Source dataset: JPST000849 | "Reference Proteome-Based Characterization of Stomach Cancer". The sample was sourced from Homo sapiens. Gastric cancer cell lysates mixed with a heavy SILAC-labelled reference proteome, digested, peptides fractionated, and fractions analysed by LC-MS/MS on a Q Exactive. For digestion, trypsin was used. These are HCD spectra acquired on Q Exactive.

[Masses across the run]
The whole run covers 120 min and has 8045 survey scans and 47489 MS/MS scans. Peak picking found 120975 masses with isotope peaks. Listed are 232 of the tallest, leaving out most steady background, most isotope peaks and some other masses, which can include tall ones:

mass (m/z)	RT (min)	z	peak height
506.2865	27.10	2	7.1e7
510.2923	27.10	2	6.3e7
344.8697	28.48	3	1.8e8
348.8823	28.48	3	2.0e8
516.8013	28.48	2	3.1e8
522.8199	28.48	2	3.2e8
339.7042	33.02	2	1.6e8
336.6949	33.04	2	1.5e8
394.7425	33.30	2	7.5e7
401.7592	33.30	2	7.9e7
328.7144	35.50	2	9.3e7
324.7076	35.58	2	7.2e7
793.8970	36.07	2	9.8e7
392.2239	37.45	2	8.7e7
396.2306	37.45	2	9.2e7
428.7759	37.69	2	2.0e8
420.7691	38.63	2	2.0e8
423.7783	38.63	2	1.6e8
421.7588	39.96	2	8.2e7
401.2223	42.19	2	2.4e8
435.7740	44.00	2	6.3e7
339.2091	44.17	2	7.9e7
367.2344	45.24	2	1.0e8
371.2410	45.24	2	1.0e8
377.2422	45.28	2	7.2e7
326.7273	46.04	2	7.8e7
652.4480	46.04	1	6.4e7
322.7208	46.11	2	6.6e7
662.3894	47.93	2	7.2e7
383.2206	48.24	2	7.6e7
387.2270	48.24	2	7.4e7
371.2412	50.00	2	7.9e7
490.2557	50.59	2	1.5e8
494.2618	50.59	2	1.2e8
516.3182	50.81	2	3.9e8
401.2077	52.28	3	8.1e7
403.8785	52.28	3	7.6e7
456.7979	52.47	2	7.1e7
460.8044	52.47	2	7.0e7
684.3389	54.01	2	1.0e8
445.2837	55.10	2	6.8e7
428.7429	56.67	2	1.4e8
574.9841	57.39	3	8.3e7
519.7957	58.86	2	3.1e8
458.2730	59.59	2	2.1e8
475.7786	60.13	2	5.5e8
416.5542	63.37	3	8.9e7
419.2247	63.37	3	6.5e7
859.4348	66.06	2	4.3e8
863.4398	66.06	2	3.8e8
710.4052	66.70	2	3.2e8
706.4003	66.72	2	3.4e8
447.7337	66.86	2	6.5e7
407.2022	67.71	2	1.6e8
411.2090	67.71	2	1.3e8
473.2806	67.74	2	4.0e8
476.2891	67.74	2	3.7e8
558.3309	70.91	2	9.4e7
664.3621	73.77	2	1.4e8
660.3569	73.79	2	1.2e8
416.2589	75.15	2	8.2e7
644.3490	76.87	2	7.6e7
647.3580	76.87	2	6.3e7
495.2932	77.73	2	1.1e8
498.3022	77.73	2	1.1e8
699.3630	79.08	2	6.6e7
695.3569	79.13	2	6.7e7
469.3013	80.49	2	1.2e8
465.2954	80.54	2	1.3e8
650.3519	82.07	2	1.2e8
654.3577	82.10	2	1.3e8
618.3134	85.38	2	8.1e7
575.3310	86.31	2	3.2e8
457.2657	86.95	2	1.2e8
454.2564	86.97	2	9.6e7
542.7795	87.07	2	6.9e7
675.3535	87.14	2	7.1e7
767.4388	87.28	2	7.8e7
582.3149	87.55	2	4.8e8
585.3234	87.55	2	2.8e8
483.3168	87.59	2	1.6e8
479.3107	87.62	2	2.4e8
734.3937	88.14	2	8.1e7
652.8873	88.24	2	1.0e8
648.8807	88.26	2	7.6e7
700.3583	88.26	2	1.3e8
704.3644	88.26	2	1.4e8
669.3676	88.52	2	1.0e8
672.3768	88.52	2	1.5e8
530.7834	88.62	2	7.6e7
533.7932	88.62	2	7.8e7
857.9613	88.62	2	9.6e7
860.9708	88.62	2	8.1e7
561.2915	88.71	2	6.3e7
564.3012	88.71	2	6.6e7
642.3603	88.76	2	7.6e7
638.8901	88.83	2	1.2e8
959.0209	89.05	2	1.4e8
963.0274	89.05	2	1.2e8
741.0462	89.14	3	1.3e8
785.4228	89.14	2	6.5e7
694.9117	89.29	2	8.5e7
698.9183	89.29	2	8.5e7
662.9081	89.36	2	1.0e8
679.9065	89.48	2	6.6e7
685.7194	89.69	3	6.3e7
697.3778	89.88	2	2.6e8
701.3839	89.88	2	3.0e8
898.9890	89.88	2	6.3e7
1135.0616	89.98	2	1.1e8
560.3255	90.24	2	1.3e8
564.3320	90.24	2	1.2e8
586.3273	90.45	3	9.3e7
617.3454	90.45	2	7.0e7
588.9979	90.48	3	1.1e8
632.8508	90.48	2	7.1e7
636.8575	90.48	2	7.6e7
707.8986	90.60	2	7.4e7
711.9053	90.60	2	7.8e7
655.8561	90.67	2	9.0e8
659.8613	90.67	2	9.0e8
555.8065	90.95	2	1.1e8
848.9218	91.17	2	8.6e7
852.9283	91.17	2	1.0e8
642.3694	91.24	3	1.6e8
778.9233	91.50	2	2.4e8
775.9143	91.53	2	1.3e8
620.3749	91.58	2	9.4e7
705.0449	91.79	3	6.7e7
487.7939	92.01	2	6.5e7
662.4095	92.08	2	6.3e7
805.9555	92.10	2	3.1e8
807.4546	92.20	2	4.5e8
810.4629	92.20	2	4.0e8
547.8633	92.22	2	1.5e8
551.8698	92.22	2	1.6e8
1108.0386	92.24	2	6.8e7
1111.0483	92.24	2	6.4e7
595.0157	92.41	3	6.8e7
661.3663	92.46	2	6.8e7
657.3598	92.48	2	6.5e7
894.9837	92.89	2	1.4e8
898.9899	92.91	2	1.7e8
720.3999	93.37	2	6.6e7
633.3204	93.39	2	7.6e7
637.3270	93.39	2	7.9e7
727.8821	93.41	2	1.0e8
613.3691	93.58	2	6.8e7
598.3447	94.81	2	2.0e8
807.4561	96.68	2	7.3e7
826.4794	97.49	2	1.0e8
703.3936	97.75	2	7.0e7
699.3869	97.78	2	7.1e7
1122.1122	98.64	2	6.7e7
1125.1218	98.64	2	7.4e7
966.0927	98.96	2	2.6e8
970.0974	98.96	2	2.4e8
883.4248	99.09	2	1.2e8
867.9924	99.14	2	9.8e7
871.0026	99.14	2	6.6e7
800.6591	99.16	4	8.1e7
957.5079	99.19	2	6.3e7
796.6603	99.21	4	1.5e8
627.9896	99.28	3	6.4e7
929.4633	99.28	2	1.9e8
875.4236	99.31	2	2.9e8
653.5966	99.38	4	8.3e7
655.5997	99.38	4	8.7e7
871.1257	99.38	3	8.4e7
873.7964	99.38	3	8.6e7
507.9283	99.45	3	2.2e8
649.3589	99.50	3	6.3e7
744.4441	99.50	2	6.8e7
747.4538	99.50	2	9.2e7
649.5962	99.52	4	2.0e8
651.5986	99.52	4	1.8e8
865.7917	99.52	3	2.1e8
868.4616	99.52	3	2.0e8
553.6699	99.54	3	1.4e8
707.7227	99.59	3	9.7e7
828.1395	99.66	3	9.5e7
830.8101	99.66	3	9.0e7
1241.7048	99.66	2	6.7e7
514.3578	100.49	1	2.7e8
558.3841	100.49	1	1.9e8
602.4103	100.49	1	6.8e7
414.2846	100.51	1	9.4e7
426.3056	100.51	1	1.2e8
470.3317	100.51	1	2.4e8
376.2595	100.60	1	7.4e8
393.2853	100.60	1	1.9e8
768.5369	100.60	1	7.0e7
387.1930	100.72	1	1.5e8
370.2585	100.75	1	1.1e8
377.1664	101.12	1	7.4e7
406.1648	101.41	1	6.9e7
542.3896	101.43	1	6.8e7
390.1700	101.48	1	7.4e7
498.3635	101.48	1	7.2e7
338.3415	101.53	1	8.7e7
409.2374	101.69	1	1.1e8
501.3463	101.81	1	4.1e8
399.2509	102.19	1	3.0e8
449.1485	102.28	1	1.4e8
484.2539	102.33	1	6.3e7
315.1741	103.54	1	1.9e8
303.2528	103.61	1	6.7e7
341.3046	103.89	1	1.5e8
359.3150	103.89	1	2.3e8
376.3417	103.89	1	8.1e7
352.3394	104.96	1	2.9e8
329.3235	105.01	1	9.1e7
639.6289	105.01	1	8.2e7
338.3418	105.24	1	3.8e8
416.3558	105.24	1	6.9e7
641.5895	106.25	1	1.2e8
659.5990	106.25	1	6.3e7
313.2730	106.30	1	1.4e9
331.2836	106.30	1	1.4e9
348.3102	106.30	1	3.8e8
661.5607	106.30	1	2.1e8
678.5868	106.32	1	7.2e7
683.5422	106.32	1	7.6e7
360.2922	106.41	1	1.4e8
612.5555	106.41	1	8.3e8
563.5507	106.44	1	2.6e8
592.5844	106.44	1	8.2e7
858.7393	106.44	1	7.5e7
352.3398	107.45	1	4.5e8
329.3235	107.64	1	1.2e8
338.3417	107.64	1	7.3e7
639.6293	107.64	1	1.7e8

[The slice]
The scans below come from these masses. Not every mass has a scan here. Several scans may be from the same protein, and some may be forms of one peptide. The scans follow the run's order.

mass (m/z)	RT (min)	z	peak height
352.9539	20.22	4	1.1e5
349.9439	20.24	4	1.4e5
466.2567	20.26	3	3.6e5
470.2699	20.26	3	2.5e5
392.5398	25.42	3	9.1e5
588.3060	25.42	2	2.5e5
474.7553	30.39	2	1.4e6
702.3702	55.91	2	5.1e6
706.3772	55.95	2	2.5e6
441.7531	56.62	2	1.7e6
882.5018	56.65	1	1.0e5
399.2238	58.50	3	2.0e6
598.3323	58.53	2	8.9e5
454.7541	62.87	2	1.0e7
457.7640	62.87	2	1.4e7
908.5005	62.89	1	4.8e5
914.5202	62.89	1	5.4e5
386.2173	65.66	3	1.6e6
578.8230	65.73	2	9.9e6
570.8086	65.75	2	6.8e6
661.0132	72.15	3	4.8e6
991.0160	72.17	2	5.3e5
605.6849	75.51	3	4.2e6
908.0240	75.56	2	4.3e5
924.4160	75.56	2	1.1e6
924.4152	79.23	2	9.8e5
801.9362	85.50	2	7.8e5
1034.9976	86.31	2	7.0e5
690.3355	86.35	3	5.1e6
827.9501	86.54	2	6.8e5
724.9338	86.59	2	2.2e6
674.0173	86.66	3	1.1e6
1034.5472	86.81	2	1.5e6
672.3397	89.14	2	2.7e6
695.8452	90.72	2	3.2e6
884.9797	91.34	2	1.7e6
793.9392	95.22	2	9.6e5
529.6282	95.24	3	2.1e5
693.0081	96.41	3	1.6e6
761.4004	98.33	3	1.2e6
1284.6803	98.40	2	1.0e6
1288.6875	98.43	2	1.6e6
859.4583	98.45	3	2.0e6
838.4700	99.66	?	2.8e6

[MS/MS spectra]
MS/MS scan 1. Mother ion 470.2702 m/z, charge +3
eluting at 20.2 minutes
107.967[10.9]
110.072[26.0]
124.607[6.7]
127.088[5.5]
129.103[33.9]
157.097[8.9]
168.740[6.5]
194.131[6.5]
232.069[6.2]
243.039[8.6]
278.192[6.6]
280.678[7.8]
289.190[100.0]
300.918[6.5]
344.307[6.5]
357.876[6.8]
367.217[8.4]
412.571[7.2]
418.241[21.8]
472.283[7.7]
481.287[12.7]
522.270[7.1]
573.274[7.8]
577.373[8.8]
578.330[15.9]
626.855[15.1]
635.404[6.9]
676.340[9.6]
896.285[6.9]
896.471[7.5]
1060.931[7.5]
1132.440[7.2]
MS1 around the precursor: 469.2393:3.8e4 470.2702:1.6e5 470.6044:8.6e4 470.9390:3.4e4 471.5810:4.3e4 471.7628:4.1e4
Call: GVPGHAVVDHR[Label:13C(6)]PR[Label:13C(6)]
How sure: 85%
Explained peaks: y2 278.192, y4 577.373, y4(2+) 289.190, y8(2+) 481.287, y10(2+) 578.330, y11(2+) 626.855, y11(3+) 418.241, b2 157.097, y4-NH3(2+) 280.678, y8-H2O(2+) 472.283, a2 129.103, Imm-H 110.072

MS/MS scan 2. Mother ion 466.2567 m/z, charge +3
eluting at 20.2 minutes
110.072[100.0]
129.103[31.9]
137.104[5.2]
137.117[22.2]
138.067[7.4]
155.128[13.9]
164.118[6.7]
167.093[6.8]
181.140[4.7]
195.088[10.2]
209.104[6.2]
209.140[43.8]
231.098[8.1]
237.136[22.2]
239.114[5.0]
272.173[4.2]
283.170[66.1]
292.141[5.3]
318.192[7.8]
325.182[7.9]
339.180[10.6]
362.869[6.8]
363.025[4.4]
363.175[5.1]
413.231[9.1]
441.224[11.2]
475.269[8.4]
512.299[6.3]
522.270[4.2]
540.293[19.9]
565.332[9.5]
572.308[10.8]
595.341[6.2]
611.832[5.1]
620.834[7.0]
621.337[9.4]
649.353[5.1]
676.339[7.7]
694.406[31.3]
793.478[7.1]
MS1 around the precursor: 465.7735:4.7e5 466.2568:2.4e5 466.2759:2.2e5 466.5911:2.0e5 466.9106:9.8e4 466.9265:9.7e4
Relative to scan 1, this peptide measures about 12.04 Da lighter. Moved by the same mass, divided by the ion's charge: scan 1's y4 to 565.332, y4(2+) to 283.170, y8(2+) to 475.269, y10(2+) to 572.308, y11(2+) to 620.834.
Call: GVPGHAVVDHRPR
How sure: 98%
Explained peaks: y2 272.173, y4 565.332, y4(2+) 283.170, y8(2+) 475.269, y10(2+) 572.308, y11(2+) 620.834, b12(2+) 611.832, a2 129.103, int GH-CO 167.093, int GH 195.088, int HA 209.104, int PGH 292.141, int PGHA 363.175, Imm-H 110.072, y11(2+) isotope 621.337

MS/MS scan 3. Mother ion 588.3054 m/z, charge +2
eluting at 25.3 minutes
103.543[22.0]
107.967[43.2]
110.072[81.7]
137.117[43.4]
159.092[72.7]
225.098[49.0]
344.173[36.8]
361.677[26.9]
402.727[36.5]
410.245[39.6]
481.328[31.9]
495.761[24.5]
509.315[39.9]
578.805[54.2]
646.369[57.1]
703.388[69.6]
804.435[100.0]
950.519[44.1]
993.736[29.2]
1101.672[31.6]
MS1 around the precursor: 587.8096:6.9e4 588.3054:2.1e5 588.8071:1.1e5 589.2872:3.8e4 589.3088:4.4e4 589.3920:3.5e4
Call: GAGWTGHVAGTR[Label:13C(6)]
How sure: 99%
Explained peaks: y4 410.245, y5 509.315, y6 646.369, y7 703.388, y8 804.435, y8(2+) 402.727, y9(2+) 495.761, Imm-H 110.072, Imm-W 159.092

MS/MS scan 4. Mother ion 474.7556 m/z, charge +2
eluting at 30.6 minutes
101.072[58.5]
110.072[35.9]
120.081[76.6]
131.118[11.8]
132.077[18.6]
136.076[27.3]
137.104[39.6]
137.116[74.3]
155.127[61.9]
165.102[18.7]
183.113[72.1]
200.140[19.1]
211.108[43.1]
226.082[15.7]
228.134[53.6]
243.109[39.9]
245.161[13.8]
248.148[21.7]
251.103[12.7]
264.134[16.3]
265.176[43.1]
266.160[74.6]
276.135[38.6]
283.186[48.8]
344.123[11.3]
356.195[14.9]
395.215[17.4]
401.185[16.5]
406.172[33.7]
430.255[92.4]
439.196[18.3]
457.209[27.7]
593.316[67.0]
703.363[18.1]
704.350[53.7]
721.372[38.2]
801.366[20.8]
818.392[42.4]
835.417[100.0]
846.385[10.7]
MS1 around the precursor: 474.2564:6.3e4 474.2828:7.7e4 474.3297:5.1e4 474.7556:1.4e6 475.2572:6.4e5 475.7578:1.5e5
Call: LNQYFQK[Label:13C(6)15N(2)]
How sure: 99%
Explained peaks: y1 155.127, y2 283.186, y3 430.255, y4 593.316, y5 721.372, y6 835.417, b2 228.134, b3 356.195, y1-H2O 137.116, y2-H2O 265.176, y2-NH3 266.160, y5-NH3 704.350, y6-NH3 818.392, b2-NH3 211.108, a2 200.140, int NQ 243.109, int FQ 276.135, int NQY 406.172, int QYF 439.196, Imm-Q 101.072, Imm-F 120.081, Imm-Y 136.076

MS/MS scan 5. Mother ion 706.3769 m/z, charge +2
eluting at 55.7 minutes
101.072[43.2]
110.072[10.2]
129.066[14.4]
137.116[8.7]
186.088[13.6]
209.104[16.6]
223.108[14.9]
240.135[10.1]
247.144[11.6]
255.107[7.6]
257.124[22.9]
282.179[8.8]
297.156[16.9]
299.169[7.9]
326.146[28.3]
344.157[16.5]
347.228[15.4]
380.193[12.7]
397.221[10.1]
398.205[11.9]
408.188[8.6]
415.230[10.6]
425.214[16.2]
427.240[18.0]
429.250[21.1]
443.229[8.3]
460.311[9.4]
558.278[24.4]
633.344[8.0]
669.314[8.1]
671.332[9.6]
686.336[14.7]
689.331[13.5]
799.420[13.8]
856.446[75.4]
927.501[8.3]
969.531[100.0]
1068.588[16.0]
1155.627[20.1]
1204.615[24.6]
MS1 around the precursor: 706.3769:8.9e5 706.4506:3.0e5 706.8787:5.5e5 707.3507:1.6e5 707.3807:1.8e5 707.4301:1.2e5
Call: AGQSVIGLQMGTNK[Label:13C(6)15N(2)]
How sure: 99%
Explained peaks: y4 427.240, y5 558.278, y6 686.336, y7 799.420, y8 856.446, y9 969.531, y10 1068.588, y11 1155.627, b2 129.066, b3 257.124, b4 344.157, b5 443.229, y1-H2O 137.116, y6-NH3 669.314, y12-H2O(2+) 633.344, b4-H2O 326.146, b5-H2O 425.214, a2 101.072, a5 415.230, int GQ 186.088, int GLQ 299.169

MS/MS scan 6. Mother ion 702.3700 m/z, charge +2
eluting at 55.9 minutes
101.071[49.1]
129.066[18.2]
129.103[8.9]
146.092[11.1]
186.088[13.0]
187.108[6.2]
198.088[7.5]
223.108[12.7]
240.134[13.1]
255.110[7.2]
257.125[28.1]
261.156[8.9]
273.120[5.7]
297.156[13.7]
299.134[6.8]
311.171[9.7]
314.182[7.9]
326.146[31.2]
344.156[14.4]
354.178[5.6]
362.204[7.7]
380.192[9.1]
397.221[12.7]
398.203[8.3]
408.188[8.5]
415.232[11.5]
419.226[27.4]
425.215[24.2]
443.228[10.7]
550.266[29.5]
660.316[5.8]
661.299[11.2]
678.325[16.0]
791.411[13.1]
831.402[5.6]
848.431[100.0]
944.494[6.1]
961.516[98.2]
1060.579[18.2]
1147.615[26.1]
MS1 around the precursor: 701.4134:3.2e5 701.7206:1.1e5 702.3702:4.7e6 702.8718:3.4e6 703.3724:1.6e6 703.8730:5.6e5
Relative to scan 5, the neutral mass is about 8.01 Da lighter. Shared peaks include scan 5's b2, b3, b4 and b5. Moved by the same mass: scan 5's y4 to 419.226, y5 to 550.266, y6 to 678.325, y7 to 791.411, y8 to 848.431.
Call: AGQSVIGLQMGTNK
How sure: 99%
Explained peaks: y2 261.156, y3 362.204, y4 419.226, y5 550.266, y6 678.325, y7 791.411, y8 848.431, y9 961.516, y10 1060.579, y11 1147.615, b2 129.066, b3 257.125, b4 344.156, b5 443.228, y1-H2O 129.103, y6-H2O 660.316, y6-NH3 661.299, y8-NH3 831.402, y9-NH3 944.494, b4-H2O 326.146, b5-H2O 425.215, a2 101.071, a5 415.232, int GQ 186.088, int SV 187.108, int GQS-H2O 255.110, int GQS 273.120

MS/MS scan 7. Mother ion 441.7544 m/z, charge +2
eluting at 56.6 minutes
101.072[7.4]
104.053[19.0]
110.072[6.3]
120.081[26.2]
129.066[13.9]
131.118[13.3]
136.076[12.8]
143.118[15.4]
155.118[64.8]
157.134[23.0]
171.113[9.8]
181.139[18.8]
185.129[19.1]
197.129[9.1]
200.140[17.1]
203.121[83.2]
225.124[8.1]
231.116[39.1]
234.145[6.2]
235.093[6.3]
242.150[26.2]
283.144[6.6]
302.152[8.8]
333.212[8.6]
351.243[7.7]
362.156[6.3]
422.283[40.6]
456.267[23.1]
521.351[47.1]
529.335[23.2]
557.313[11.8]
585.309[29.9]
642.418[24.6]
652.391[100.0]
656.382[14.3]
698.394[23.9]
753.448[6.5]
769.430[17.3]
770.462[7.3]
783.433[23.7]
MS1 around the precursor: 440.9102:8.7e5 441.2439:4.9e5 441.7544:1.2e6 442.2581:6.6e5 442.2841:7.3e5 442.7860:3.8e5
Call: VMMVALGR[Label:13C(6)]
How sure: 99%
Explained peaks: y1 181.139, y3 351.243, y4 422.283, y5 521.351, y6 652.391, y7 783.433, b2 231.116, b3 362.156, a2 203.121, int VA-CO 143.118, int AL-CO 157.134, int VA 171.113, int AL 185.129, int ALG 242.150, int MVA 302.152, Imm-M 104.053

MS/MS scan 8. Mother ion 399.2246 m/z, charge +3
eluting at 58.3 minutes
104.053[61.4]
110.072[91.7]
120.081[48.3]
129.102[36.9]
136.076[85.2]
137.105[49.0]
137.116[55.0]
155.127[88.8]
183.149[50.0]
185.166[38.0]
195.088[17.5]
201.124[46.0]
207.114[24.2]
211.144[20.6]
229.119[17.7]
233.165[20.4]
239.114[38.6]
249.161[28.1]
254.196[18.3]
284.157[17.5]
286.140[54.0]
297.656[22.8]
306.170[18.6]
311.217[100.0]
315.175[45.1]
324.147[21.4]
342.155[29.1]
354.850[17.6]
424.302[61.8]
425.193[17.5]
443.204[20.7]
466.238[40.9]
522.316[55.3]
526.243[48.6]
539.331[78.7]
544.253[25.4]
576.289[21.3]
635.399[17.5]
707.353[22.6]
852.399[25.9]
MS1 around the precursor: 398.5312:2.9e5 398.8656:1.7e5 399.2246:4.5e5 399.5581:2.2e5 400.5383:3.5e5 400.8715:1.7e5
Call: GFHTTIDIGVK[Label:13C(6)15N(2)]
How sure: 99%
Explained peaks: y1 155.127, y2 254.196, y3 311.217, y4 424.302, y5 539.331, b3 342.155, b4 443.204, b5 544.253, y1-H2O 137.116, b3-H2O 324.147, b4-H2O 425.193, b5-H2O 526.243, int ID-CO 201.124, int ID 229.119, int HT 239.114, int DIG 286.140, Imm-H 110.072, Imm-F 120.081

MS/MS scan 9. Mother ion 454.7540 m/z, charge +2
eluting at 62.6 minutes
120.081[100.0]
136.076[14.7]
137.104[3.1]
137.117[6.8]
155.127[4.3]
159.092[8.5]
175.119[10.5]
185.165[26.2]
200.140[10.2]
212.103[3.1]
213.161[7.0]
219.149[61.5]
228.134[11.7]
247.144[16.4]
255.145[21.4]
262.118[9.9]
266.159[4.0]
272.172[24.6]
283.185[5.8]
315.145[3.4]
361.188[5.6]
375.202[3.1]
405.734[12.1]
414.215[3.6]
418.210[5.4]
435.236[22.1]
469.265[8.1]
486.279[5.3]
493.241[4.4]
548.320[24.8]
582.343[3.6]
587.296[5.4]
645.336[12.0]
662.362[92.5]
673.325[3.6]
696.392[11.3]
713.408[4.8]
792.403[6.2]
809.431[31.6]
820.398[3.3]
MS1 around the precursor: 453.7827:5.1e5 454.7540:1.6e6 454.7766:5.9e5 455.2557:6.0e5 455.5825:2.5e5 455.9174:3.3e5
Call: VFNLYPR
How sure: 99%
Explained peaks: y1 175.119, y2 272.172, y3 435.236, y4 548.320, y5 662.362, y6 809.431, b2 247.144, b3 361.188, y2-NH3 255.145, y3-NH3 418.210, y5-NH3 645.336, y6-NH3 792.403, a2 219.149, int NL-CO 200.140, int NL 228.134, int FN 262.118, int FNL 375.202, Imm-F 120.081, Imm-Y 136.076

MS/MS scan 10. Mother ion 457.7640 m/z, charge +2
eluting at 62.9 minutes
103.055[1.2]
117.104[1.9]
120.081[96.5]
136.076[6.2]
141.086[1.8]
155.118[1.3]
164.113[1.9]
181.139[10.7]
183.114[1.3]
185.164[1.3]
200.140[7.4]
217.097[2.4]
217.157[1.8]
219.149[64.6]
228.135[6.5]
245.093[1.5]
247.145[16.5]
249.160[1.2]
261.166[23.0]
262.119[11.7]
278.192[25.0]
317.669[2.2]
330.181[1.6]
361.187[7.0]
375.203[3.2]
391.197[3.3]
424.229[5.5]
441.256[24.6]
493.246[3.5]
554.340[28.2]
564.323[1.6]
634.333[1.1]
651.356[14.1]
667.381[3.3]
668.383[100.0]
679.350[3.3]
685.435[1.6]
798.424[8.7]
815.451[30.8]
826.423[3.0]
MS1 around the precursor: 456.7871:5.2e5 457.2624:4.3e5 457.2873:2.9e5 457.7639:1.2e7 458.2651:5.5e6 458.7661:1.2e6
Against scan 9, this peptide measures about 6.02 Da heavier. The peaks in common include that scan's b2 and b3. Shifted by that mass: scan 9's y1 to 181.139, y2 to 278.192, y3 to 441.256, y4 to 554.340, y5 to 668.383.
Call: VFNLYPR[Label:13C(6)]
How sure: 99%
Explained peaks: y1 181.139, y2 278.192, y3 441.256, y4 554.340, y5 668.383, y6 815.451, b2 247.145, b3 361.187, y1-NH3 164.113, y2-NH3 261.166, y3-NH3 424.229, y5-NH3 651.356, y6-NH3 798.424, a2 219.149, int NL-CO 200.140, int NL 228.135, int FN 262.119, int FNL 375.203, int NLY 391.197, Imm-F 120.081, Imm-Y 136.076

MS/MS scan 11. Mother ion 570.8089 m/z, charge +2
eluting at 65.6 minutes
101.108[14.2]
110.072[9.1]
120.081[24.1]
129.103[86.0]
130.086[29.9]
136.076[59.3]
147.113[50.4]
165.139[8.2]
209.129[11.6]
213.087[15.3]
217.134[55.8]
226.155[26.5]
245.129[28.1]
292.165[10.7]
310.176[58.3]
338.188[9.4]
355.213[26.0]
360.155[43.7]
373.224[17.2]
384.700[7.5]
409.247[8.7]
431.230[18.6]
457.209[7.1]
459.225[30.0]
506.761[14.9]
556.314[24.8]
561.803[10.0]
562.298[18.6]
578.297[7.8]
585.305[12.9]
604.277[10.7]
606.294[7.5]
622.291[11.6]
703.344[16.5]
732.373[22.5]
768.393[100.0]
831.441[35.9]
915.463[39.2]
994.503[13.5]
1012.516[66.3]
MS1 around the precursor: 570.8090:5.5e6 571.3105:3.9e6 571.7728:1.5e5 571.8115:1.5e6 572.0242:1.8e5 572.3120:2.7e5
Call: KPFPDFVYK
How sure: 99%
Explained peaks: y1 147.113, y2 310.176, y3 409.247, y4 556.314, y6 768.393, y6(2+) 384.700, y7 915.463, y8 1012.516, y8(2+) 506.761, b2 226.155, b3 373.224, b5 585.305, b6 732.373, b7 831.441, b8 994.503, y1-H2O 129.103, y1-NH3 130.086, y2-H2O 292.165, b2-NH3 209.129, b3-H2O 355.213, a1 101.108, parent-H2O(2+) 561.803, parent-NH3(2+) 562.298, int PD 213.087, int PF-CO 217.134, int PF 245.129, int FPD 360.155, int PFPD 457.209, int PDFV 459.225, int PFPDF 604.277, int PDFVY 622.291, int PFPDFV 703.344, Imm-F 120.081, Imm-Y 136.076

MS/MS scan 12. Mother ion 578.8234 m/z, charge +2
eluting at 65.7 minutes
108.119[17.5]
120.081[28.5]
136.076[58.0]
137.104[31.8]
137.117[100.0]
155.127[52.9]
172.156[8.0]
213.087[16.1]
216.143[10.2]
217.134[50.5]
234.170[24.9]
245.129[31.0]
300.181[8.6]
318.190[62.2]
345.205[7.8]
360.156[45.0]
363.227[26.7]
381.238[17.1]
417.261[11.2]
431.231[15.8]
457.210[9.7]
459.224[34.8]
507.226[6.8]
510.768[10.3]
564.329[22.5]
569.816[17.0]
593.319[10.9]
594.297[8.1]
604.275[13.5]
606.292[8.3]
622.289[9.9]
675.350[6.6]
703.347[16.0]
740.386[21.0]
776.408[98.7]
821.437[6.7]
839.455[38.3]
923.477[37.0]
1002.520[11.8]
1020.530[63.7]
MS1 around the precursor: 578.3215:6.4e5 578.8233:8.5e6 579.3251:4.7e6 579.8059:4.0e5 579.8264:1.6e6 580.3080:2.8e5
Call: K[Label:13C(6)15N(2)]PFPDFVYK[Label:13C(6)15N(2)]
How sure: 99%
Explained peaks: y1 155.127, y2 318.190, y3 417.261, y4 564.329, y6 776.408, y7 923.477, y8 1020.530, y8(2+) 510.768, b2 234.170, b3 381.238, b5 593.319, b6 740.386, b7 839.455, b8 1002.520, y1-H2O 137.117, y2-H2O 300.181, b3-H2O 363.227, b7-H2O 821.437, parent-H2O(2+) 569.816, int PD 213.087, int PF-CO 217.134, int PF 245.129, int FPD 360.156, int PFPD 457.210, int PDFV 459.224, int FPDF 507.226, int PFPDF 604.275, int PDFVY 622.289, int PFPDFV 703.347, Imm-F 120.081, Imm-Y 136.076

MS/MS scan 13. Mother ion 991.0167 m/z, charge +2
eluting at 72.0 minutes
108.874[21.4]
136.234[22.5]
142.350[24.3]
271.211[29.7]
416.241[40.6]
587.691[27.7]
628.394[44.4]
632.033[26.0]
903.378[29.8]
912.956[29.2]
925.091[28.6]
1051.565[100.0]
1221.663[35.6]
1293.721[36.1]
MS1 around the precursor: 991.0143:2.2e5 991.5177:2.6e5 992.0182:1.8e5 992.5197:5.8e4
Call: GVSSQETAGIGASAHLVNFK[Label:13C(6)15N(2)]
How sure: 90%
Explained peaks: y3 416.241, y5 628.394, y10 1051.565, y12 1221.663, y18(2+) 912.956

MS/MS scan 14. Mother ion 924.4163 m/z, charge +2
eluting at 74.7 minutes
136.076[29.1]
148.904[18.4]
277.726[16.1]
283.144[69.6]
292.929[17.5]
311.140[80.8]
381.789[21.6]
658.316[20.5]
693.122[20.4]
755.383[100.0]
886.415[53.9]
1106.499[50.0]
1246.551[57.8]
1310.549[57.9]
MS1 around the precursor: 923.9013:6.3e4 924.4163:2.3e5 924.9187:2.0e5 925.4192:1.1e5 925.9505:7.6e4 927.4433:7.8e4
Call: YFVQGM[Oxidation]GYMPSASMTR[Label:13C(6)]
How sure: 90%
Explained peaks: y6 658.316, y7 755.383, y8 886.415, y10 1106.499, y12 1310.549, b2 311.140, y12-CH4SO 1246.551, a2 283.144, Imm-Y 136.076

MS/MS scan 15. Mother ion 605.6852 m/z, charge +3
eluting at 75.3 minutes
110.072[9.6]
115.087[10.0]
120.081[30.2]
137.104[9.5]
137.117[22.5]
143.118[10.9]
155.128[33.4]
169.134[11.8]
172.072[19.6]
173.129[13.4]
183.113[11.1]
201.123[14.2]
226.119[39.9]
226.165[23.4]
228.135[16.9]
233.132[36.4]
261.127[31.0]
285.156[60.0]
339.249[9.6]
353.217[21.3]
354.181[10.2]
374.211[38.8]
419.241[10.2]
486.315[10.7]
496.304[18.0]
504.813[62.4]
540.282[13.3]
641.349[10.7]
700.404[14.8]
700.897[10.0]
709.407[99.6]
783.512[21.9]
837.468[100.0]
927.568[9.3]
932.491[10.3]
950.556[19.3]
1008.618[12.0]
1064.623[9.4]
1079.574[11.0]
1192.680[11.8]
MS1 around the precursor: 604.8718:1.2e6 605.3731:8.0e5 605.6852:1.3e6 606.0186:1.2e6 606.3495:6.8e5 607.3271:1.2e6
Call: INGIPQQHTQVLFIAK[Label:13C(6)15N(2)]
How sure: 99%
Explained peaks: y1 155.128, y2 226.165, y3 339.249, y4 486.315, y8 927.568, y9 1064.623, y10 1192.680, y12(2+) 709.407, b2 228.135, b3 285.156, y1-H2O 137.117, y12-H2O(2+) 700.404, y12-NH3(2+) 700.897, int PQQ 354.181, Imm-H 110.072, Imm-F 120.081

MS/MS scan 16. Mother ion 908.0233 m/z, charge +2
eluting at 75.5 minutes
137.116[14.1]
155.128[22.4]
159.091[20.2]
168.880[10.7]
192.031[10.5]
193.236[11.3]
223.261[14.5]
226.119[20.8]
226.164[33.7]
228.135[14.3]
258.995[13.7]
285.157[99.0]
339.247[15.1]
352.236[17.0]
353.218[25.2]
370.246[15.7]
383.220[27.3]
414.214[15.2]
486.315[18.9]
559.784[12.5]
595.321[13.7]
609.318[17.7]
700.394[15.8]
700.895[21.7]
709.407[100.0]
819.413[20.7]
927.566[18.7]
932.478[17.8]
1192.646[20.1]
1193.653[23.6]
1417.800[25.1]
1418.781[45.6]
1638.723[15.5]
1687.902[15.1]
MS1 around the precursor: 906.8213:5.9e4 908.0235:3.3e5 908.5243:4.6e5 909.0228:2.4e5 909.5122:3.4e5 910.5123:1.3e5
Same neutral mass as scan 15, in a different charge state and at about the same time. Recurring here: scan 15's b2, b3, y1, y2, y3, y4, y8 and y12(2+).
Call: INGIPQQHTQVLFIAK[Label:13C(6)15N(2)]
How sure: 99%
Explained peaks: y1 155.128, y2 226.164, y3 339.247, y4 486.315, y8 927.566, y12 1417.800, y12(2+) 709.407, b2 228.135, b3 285.157, y1-H2O 137.116, y12-H2O(2+) 700.394, y12-NH3(2+) 700.895, int PQ 226.119

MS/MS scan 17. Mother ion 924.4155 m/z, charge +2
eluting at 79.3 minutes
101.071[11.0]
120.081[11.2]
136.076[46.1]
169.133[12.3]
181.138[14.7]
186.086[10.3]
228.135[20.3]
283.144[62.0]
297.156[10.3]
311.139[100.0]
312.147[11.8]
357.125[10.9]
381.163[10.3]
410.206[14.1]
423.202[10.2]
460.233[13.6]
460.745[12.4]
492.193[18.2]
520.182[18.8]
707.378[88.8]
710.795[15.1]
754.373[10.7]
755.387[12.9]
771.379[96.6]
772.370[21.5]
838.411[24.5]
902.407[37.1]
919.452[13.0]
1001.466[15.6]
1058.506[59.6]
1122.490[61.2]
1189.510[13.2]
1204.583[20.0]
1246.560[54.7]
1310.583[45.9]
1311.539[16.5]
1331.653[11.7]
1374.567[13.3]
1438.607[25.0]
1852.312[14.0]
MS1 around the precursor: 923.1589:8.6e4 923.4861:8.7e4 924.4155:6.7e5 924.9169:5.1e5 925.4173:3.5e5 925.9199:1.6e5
Call: YFVQGMGYMPSASM[Oxidation]TR[Label:13C(6)]
How sure: 80%
Competing matches: YFVQGMGYM[Oxidation]PSASMTR[Label:13C(6)] [5%]
These differ only in where the modification sits.
Explained peaks, taking the likeliest candidate: y1 181.138, y7 771.379, y8 902.407, y10 1122.490, y12 1310.583, y13 1438.607, b2 311.139, b3 410.206, y7-CH4SO 707.378, y8-CH4SO 838.411, y12-CH4SO 1246.560, y13-H2O(2+) 710.795, a2 283.144, int QG 186.086, int VQ 228.135, Imm-Q 101.071, Imm-F 120.081, Imm-Y 136.076

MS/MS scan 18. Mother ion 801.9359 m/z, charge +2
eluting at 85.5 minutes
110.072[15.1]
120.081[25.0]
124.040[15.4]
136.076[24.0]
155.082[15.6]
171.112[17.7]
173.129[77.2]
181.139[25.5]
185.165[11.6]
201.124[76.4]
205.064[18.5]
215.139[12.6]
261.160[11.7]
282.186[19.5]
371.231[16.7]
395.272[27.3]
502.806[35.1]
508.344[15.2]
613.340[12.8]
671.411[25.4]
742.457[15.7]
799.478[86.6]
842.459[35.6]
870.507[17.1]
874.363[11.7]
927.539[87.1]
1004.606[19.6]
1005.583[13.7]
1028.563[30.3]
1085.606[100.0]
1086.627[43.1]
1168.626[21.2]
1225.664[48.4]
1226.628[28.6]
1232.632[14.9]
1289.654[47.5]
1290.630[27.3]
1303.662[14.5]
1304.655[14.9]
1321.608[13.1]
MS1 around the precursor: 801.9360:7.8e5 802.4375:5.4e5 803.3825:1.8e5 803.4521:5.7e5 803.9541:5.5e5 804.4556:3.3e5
Call: SIIGM[Oxidation]GTGAGAYILTR[Label:13C(6)]
How sure: 99%
Explained peaks: y1 181.139, y2 282.186, y3 395.272, y5 671.411, y6 742.457, y7 799.478, y8 870.507, y9 927.539, y10 1028.563, y11 1085.606, y12 1232.632, y13 1289.654, b2 201.124, b4 371.231, y13-CH4SO 1225.664, b14-H2O 1303.662, a2 173.129, int IG 171.112, int GM[Oxidation] 205.064, int LT 215.139, Imm-Y 136.076, b14-H2O isotope 1304.655

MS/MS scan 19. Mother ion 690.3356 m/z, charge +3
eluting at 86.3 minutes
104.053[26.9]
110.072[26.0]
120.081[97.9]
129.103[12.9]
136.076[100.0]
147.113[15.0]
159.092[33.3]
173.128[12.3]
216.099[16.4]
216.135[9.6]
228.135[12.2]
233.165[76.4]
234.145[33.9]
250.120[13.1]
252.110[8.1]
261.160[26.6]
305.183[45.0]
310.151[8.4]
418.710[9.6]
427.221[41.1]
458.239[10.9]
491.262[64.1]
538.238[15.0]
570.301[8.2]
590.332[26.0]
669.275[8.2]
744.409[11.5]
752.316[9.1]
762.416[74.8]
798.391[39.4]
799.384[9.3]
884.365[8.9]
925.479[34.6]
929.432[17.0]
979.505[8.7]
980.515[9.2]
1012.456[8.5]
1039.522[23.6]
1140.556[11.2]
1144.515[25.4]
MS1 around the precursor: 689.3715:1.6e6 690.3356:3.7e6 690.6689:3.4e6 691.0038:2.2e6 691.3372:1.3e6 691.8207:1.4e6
Call: LFTAHNNMTNYATVWASK
How sure: 99%
Explained peaks: y1 147.113, y2 234.145, y3 305.183, y4 491.262, y5 590.332, y7 762.416, y8 925.479, y9 1039.522, b2 261.160, b5 570.301, b7 798.391, b8 929.432, b10 1144.515, y1-H2O 129.103, y2-H2O 216.135, y7-H2O 744.409, a2 233.165, int TN 216.099, int HN 252.110, int TAH 310.151, int ATVW 458.239, Imm-M 104.053, Imm-H 110.072, Imm-F 120.081, Imm-Y 136.076, Imm-W 159.092

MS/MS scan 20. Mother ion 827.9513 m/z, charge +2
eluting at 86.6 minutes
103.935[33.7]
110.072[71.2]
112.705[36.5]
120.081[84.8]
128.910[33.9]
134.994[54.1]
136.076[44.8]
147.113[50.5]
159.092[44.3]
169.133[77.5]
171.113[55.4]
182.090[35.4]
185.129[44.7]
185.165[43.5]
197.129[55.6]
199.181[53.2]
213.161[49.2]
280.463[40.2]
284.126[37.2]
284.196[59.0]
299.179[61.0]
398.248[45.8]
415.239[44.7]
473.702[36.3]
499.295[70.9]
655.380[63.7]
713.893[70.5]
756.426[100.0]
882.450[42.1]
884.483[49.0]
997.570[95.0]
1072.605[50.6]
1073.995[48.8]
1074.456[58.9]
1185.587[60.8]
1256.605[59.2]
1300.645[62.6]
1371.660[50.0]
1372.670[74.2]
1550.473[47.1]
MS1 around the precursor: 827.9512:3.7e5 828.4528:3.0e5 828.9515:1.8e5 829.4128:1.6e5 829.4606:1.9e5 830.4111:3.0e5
Call: LGIADGMLQTGVTVGSK[Label:13C(6)15N(2)]
How sure: 99%
Explained peaks: y3 299.179, y4 398.248, y5 499.295, y7 655.380, y8 756.426, y9 884.483, y10 997.570, y13 1300.645, b2 171.113, b3 284.196, b9-NH3 882.450

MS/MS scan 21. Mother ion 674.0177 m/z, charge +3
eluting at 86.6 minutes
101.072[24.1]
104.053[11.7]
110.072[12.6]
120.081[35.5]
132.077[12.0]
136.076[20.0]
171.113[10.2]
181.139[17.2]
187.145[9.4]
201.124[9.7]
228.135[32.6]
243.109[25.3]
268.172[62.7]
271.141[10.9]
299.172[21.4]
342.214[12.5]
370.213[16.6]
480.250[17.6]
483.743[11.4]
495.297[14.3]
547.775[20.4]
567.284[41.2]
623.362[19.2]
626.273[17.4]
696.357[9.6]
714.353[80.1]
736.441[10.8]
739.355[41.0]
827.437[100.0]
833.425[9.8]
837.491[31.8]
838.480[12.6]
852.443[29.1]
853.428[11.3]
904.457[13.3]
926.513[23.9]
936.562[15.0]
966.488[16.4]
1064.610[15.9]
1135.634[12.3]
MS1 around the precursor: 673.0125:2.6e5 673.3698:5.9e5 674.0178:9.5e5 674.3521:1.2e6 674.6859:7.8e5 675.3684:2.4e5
Call: MTGHQALINQVLFSPDSR[Label:13C(6)]
How sure: 99%
Explained peaks: y1 181.139, y2 268.172, y4 480.250, y5 567.284, y6 714.353, y7 827.437, y8 926.513, b6 626.273, b7 739.355, b8 852.443, b9 966.488, b9(2+) 483.743, b10(2+) 547.775, int IN 228.135, int NQ 243.109, Imm-Q 101.072, Imm-M 104.053, Imm-H 110.072, Imm-F 120.081

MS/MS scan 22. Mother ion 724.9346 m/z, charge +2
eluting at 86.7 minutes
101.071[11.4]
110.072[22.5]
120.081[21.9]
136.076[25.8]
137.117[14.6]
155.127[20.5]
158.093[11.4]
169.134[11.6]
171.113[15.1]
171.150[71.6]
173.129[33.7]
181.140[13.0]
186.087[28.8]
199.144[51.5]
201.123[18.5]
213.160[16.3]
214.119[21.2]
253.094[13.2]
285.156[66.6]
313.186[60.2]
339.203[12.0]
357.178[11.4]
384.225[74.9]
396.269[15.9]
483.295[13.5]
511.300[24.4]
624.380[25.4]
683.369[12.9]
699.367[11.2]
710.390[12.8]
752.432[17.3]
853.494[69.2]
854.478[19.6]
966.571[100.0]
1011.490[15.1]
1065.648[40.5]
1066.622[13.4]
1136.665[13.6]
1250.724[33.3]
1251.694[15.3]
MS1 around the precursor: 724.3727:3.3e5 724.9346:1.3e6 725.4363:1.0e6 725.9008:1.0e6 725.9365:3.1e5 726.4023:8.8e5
Call: VVNAVLTQIDQIK[Label:13C(6)15N(2)]
How sure: 99%
Explained peaks: y1 155.127, y3 396.269, y4 511.300, y5 624.380, y6 752.432, y7 853.494, y8 966.571, y9 1065.648, y10 1136.665, y11 1250.724, b2 199.144, b3 313.186, b4 384.225, b5 483.295, y1-H2O 137.117, a2 171.150, int NA-CO 158.093, int AV 171.113, int NA 186.087, int VL 213.160, int VN 214.119, int VNA 285.156, int QID 357.178, Imm-Q 101.071

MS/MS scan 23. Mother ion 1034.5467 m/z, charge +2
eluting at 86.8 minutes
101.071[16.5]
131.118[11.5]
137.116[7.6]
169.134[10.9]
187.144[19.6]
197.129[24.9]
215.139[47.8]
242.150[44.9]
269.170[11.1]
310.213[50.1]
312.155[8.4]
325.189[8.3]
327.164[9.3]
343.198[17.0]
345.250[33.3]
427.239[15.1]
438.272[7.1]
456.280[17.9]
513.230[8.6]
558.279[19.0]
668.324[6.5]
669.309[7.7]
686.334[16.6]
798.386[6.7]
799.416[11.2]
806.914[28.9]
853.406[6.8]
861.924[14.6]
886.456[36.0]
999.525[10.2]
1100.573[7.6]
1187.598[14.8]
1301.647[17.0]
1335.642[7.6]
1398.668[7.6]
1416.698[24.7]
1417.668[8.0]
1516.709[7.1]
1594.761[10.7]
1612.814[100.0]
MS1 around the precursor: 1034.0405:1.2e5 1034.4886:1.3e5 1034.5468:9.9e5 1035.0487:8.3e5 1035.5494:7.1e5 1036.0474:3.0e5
Call: LTLQPVDNSTISLQMGTNK[Label:13C(6)15N(2)]
How sure: 99%
Explained peaks: y2 269.170, y4 427.239, y5 558.279, y6 686.334, y7 799.416, y8 886.456, y9 999.525, y10 1100.573, y11 1187.598, y12 1301.647, y13 1416.698, y15 1612.814, y15(2+) 806.914, b2 215.139, b4 456.280, y1-H2O 137.116, y6-H2O 668.324, y6-NH3 669.309, y13-H2O 1398.668, y15-NH3(2+) 798.386, y16-H2O(2+) 861.924, b2-H2O 197.129, b3-H2O 310.213, b4-H2O 438.272, a2 187.144, int LQ 242.150, int PVD 312.155, int QPV 325.189, int TLQ 343.198, int PVDNS 513.230, Imm-Q 101.071

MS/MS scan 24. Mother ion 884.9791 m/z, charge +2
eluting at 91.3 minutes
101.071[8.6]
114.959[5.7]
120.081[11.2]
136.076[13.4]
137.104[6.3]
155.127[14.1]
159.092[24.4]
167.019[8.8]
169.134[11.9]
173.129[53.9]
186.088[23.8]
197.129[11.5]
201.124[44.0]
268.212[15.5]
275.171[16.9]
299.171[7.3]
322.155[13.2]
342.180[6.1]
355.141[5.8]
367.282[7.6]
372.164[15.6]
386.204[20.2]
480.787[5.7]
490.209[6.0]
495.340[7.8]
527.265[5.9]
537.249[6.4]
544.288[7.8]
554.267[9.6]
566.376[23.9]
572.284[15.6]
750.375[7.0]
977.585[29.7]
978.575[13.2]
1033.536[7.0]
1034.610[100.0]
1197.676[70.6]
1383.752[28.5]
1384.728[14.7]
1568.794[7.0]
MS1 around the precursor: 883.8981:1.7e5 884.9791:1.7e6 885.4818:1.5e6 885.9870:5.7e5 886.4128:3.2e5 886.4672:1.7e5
Call: SIGQWYGPNTVAQVLK[Label:13C(6)15N(2)]
How sure: 99%
Explained peaks: y1 155.127, y2 268.212, y3 367.282, y4 495.340, y5 566.376, y9 977.585, y10 1034.610, y11 1197.676, y12 1383.752, b2 201.124, b4 386.204, b5 572.284, y9-NH3(2+) 480.787, a2 173.129, a5 544.288, int GQ 186.088, int IGQ 299.171, int GQW 372.164, Imm-Q 101.071, Imm-Y 136.076, Imm-W 159.092

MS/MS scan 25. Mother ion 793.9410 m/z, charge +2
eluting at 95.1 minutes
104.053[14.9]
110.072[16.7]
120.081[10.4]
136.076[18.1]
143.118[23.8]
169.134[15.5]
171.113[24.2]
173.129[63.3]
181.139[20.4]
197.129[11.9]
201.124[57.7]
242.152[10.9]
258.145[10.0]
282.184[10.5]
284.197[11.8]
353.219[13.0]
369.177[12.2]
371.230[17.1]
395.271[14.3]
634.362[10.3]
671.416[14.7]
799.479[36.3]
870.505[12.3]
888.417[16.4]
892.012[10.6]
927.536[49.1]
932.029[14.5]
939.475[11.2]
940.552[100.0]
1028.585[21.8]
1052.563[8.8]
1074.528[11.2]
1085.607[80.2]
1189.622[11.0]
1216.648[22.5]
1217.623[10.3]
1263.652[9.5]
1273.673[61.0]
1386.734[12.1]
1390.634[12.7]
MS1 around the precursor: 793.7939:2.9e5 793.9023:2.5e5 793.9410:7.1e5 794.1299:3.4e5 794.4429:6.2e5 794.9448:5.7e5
Against scan 18, this peptide measures about 15.99 Da lighter. The peaks in common include that scan's y2, y3, y5, y7, y8, y9, y10 and y11. Moved by the same mass: that scan's y12 to 1216.648, y13 to 1273.673.
Call: SIIGMGTGAGAYILTR[Label:13C(6)]
How sure: 99%
Explained peaks: y1 181.139, y2 282.184, y3 395.271, y5 671.416, y7 799.479, y8 870.505, y9 927.536, y10 1028.585, y11 1085.607, y12 1216.648, y13 1273.673, b2 201.124, b4 371.230, b4-H2O 353.219, a2 173.129, int IG-CO 143.118, int IG 171.113, int IIG 284.197, Imm-M 104.053, Imm-Y 136.076

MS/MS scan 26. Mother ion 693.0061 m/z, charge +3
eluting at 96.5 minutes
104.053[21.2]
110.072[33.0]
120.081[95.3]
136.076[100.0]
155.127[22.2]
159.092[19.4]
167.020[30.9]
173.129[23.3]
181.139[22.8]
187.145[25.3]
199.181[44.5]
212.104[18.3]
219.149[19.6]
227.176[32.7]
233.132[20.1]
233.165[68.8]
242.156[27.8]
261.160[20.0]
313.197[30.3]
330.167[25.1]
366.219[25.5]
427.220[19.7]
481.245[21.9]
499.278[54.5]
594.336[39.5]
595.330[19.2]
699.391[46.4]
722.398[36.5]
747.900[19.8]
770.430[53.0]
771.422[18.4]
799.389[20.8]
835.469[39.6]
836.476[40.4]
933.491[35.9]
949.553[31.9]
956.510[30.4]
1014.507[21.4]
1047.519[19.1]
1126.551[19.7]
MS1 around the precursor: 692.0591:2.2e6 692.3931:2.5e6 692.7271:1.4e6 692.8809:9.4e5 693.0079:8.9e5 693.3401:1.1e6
Relative to scan 19, this peptide measures about 8.01 Da heavier. Recurring here: that scan's b2. Moved by the same mass: that scan's y1 to 155.127, y2 to 242.156, y3 to 313.197, y4 to 499.278, y7 to 770.430.
Call: LFTAHNNMTNYATVWASK[Label:13C(6)15N(2)]
How sure: 99%
Explained peaks: y1 155.127, y2 242.156, y3 313.197, y4 499.278, y6 699.391, y7 770.430, y8 933.491, b2 261.160, a2 233.165, Imm-M 104.053, Imm-H 110.072, Imm-F 120.081, Imm-Y 136.076, Imm-W 159.092

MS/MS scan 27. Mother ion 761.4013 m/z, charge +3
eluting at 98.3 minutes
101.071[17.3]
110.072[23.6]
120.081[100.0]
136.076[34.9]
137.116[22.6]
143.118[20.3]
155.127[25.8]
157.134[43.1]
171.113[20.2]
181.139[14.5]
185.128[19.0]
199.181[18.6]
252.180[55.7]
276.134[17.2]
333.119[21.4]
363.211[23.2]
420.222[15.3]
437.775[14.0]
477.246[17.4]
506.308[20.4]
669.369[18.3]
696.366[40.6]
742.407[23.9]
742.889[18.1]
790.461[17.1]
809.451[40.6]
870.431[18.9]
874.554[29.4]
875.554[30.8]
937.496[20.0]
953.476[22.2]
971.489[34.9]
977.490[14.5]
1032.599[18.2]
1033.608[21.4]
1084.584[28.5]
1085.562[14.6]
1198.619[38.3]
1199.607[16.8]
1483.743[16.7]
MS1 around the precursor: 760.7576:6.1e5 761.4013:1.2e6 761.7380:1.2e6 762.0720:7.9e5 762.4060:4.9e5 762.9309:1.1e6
Call: AALHLYSNTLNFQISEVEPK[Label:13C(6)15N(2)]
How sure: 99%
Explained peaks: y1 155.127, y2 252.180, y6 696.366, y7 809.451, y8 937.496, b5 506.308, b6 669.369, b8 870.431, b9 971.489, b10 1084.584, b11 1198.619, y1-H2O 137.116, y3-H2O 363.211, b9-H2O 953.476, b9-H2O(2+) 477.246, int AL-CO 157.134, int AL 185.128, int FQ 276.134, Imm-Q 101.071, Imm-H 110.072, Imm-F 120.081, Imm-Y 136.076

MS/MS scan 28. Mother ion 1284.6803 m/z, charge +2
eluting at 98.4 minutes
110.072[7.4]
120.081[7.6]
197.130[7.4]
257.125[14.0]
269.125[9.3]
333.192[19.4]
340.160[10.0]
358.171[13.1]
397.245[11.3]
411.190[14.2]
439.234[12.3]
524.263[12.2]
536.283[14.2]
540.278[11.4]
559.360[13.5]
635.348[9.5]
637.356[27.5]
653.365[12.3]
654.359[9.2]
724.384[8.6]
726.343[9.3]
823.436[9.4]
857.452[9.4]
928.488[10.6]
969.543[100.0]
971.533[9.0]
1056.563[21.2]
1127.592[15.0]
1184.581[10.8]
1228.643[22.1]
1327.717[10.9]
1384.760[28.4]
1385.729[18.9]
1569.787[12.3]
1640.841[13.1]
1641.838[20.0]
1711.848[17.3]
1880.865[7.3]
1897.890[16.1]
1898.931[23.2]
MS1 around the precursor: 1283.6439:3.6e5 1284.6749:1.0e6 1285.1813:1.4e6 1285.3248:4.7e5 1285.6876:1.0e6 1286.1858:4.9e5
Call: AGQTVTIWAANAGVTASPPTDLIWK
How sure: 99%
Explained peaks: y2 333.192, y4 559.360, y8 969.543, y9 1056.563, y10 1127.592, y11 1228.643, y12 1327.717, y13 1384.760, y16 1640.841, b3 257.125, b4 358.171, b8 857.452, b9 928.488, b4-H2O 340.160, b5-H2O 439.234, b6-H2O 540.278, b7-H2O 653.365, b7-NH3 654.359, int PPTD 411.190, int PPTDLI 637.356, y16 isotope 1641.838

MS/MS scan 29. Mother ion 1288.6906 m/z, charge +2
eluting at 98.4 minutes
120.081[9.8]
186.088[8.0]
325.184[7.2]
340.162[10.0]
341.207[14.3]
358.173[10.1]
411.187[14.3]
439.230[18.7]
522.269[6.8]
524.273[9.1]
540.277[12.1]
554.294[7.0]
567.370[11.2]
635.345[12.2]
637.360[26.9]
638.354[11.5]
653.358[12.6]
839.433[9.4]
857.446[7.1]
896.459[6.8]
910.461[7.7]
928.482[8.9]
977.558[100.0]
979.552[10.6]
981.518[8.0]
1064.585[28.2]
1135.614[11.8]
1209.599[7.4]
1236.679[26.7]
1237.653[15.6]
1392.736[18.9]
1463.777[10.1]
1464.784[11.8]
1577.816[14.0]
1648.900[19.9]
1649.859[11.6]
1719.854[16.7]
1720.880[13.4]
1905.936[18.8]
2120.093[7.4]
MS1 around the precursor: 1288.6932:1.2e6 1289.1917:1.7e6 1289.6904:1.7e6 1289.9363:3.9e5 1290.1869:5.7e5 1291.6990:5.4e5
Compared with scan 28, this peptide measures about 8.02 Da heavier. Shared peaks include scan 28's b4, b8 and b9. Shifted by that mass: scan 28's y2 to 341.207, y4 to 567.370, y8 to 977.558, y9 to 1064.585, y10 to 1135.614.
Call: AGQTVTIWAANAGVTASPPTDLIWK[Label:13C(6)15N(2)]
How sure: 99%
Explained peaks: y2 341.207, y4 567.370, y8 977.558, y9 1064.585, y10 1135.614, y11 1236.679, y13 1392.736, y14 1463.777, y15 1577.816, y16 1648.900, y20 2120.093, b4 358.173, b8 857.446, b9 928.482, b4-H2O 340.162, b5-H2O 439.230, b6-H2O 540.277, b7-H2O 653.358, b8-H2O 839.433, b9-H2O 910.461, b10-H2O 981.518, int PPTD 411.187, y14 isotope 1464.784

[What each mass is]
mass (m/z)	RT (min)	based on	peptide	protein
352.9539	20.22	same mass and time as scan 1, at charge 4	GVPGHAVVDHR[Label:13C(6)]PR[Label:13C(6)]	RBM26
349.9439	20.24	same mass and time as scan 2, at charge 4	GVPGHAVVDHRPR	RBM26
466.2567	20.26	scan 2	GVPGHAVVDHRPR	RBM26
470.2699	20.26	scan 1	GVPGHAVVDHR[Label:13C(6)]PR[Label:13C(6)]	RBM26
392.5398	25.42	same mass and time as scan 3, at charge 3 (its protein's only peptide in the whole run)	GAGWTGHVAGTR[Label:13C(6)]	QPRT (rests on one peptide)
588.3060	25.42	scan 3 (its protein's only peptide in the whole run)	GAGWTGHVAGTR[Label:13C(6)]	QPRT (rests on one peptide)
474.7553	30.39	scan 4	LNQYFQK[Label:13C(6)15N(2)]	DHX9
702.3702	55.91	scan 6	AGQSVIGLQMGTNK	CNN3
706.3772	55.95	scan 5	AGQSVIGLQMGTNK[Label:13C(6)15N(2)]	CNN3
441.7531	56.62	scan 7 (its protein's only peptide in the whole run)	VMMVALGR[Label:13C(6)]	MRTO4 (rests on one peptide)
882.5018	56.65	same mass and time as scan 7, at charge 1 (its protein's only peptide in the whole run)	VMMVALGR[Label:13C(6)]	MRTO4 (rests on one peptide)
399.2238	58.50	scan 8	GFHTTIDIGVK[Label:13C(6)15N(2)]	CNN3
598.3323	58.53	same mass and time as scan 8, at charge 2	GFHTTIDIGVK[Label:13C(6)15N(2)]	CNN3
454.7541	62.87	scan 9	VFNLYPR	DPYSL2
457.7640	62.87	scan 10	VFNLYPR[Label:13C(6)]	DPYSL2
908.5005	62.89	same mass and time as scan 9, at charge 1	VFNLYPR	DPYSL2
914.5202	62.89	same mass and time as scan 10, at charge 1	VFNLYPR[Label:13C(6)]	DPYSL2
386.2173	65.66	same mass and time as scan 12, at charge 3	K[Label:13C(6)15N(2)]PFPDFVYK[Label:13C(6)15N(2)]	DPYSL2
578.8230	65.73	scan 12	K[Label:13C(6)15N(2)]PFPDFVYK[Label:13C(6)15N(2)]	DPYSL2
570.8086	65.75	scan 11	KPFPDFVYK	DPYSL2
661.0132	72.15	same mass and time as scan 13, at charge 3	GVSSQETAGIGASAHLVNFK[Label:13C(6)15N(2)]	NAMPT
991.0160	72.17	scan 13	GVSSQETAGIGASAHLVNFK[Label:13C(6)15N(2)]	NAMPT
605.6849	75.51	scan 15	INGIPQQHTQVLFIAK[Label:13C(6)15N(2)]	CEACAM5
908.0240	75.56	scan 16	INGIPQQHTQVLFIAK[Label:13C(6)15N(2)]	CEACAM5
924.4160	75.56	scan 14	YFVQGM[Oxidation]GYMPSASMTR[Label:13C(6)]	NDRG1
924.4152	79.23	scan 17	YFVQGMGYMPSASM[Oxidation]TR[Label:13C(6)] (site uncertain)	NDRG1
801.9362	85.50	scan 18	SIIGM[Oxidation]GTGAGAYILTR[Label:13C(6)]	NDRG1
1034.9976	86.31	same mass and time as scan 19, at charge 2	LFTAHNNMTNYATVWASK	DHX9
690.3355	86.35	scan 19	LFTAHNNMTNYATVWASK	DHX9
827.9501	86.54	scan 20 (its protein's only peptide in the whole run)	LGIADGMLQTGVTVGSK[Label:13C(6)15N(2)]	RTN4IP1 (rests on one peptide)
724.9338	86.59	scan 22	VVNAVLTQIDQIK[Label:13C(6)15N(2)]	TRIP13
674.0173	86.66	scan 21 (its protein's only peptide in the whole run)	MTGHQALINQVLFSPDSR[Label:13C(6)]	NLE1 (rests on one peptide)
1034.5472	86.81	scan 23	LTLQPVDNSTISLQMGTNK[Label:13C(6)15N(2)]	CNN3
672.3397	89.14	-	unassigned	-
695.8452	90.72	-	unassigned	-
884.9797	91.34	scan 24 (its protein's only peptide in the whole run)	SIGQWYGPNTVAQVLK[Label:13C(6)15N(2)]	ATG4B (rests on one peptide)
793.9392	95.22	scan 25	SIIGMGTGAGAYILTR[Label:13C(6)]	NDRG1
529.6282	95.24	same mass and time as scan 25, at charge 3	SIIGMGTGAGAYILTR[Label:13C(6)]	NDRG1
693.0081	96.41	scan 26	LFTAHNNMTNYATVWASK[Label:13C(6)15N(2)]	DHX9
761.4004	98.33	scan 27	AALHLYSNTLNFQISEVEPK[Label:13C(6)15N(2)]	NAA10
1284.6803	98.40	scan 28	AGQTVTIWAANAGVTASPPTDLIWK	LMNB1
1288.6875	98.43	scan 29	AGQTVTIWAANAGVTASPPTDLIWK[Label:13C(6)15N(2)]	LMNB1
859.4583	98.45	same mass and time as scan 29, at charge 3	AGQTVTIWAANAGVTASPPTDLIWK[Label:13C(6)15N(2)]	LMNB1
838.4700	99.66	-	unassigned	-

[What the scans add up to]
- Scans 4, 19 and 26: 2 peptides of ATP-dependent RNA helicase A (DHX9, Q08211). These scans cover residues 185-191 and 738-755 of its 1270 residues.
- Scans 5, 6, 8 and 23: 3 peptides of Calponin-3 (CNN3, Q15417). These scans cover residues 133-143, 159-172 and 233-251 of its 329 residues.
- Scans 9, 10, 11 and 12: 2 peptides of Dihydropyrimidinase-related protein 2 (DPYSL2, Q16555). These scans cover residues 391-397 and 472-480 of its 572 residues.
- Scans 14, 17, 18 and 25: 2 peptides of Protein NDRG1 (NDRG1, Q92597). These scans cover residues 133-148 and 307-322 of its 394 residues.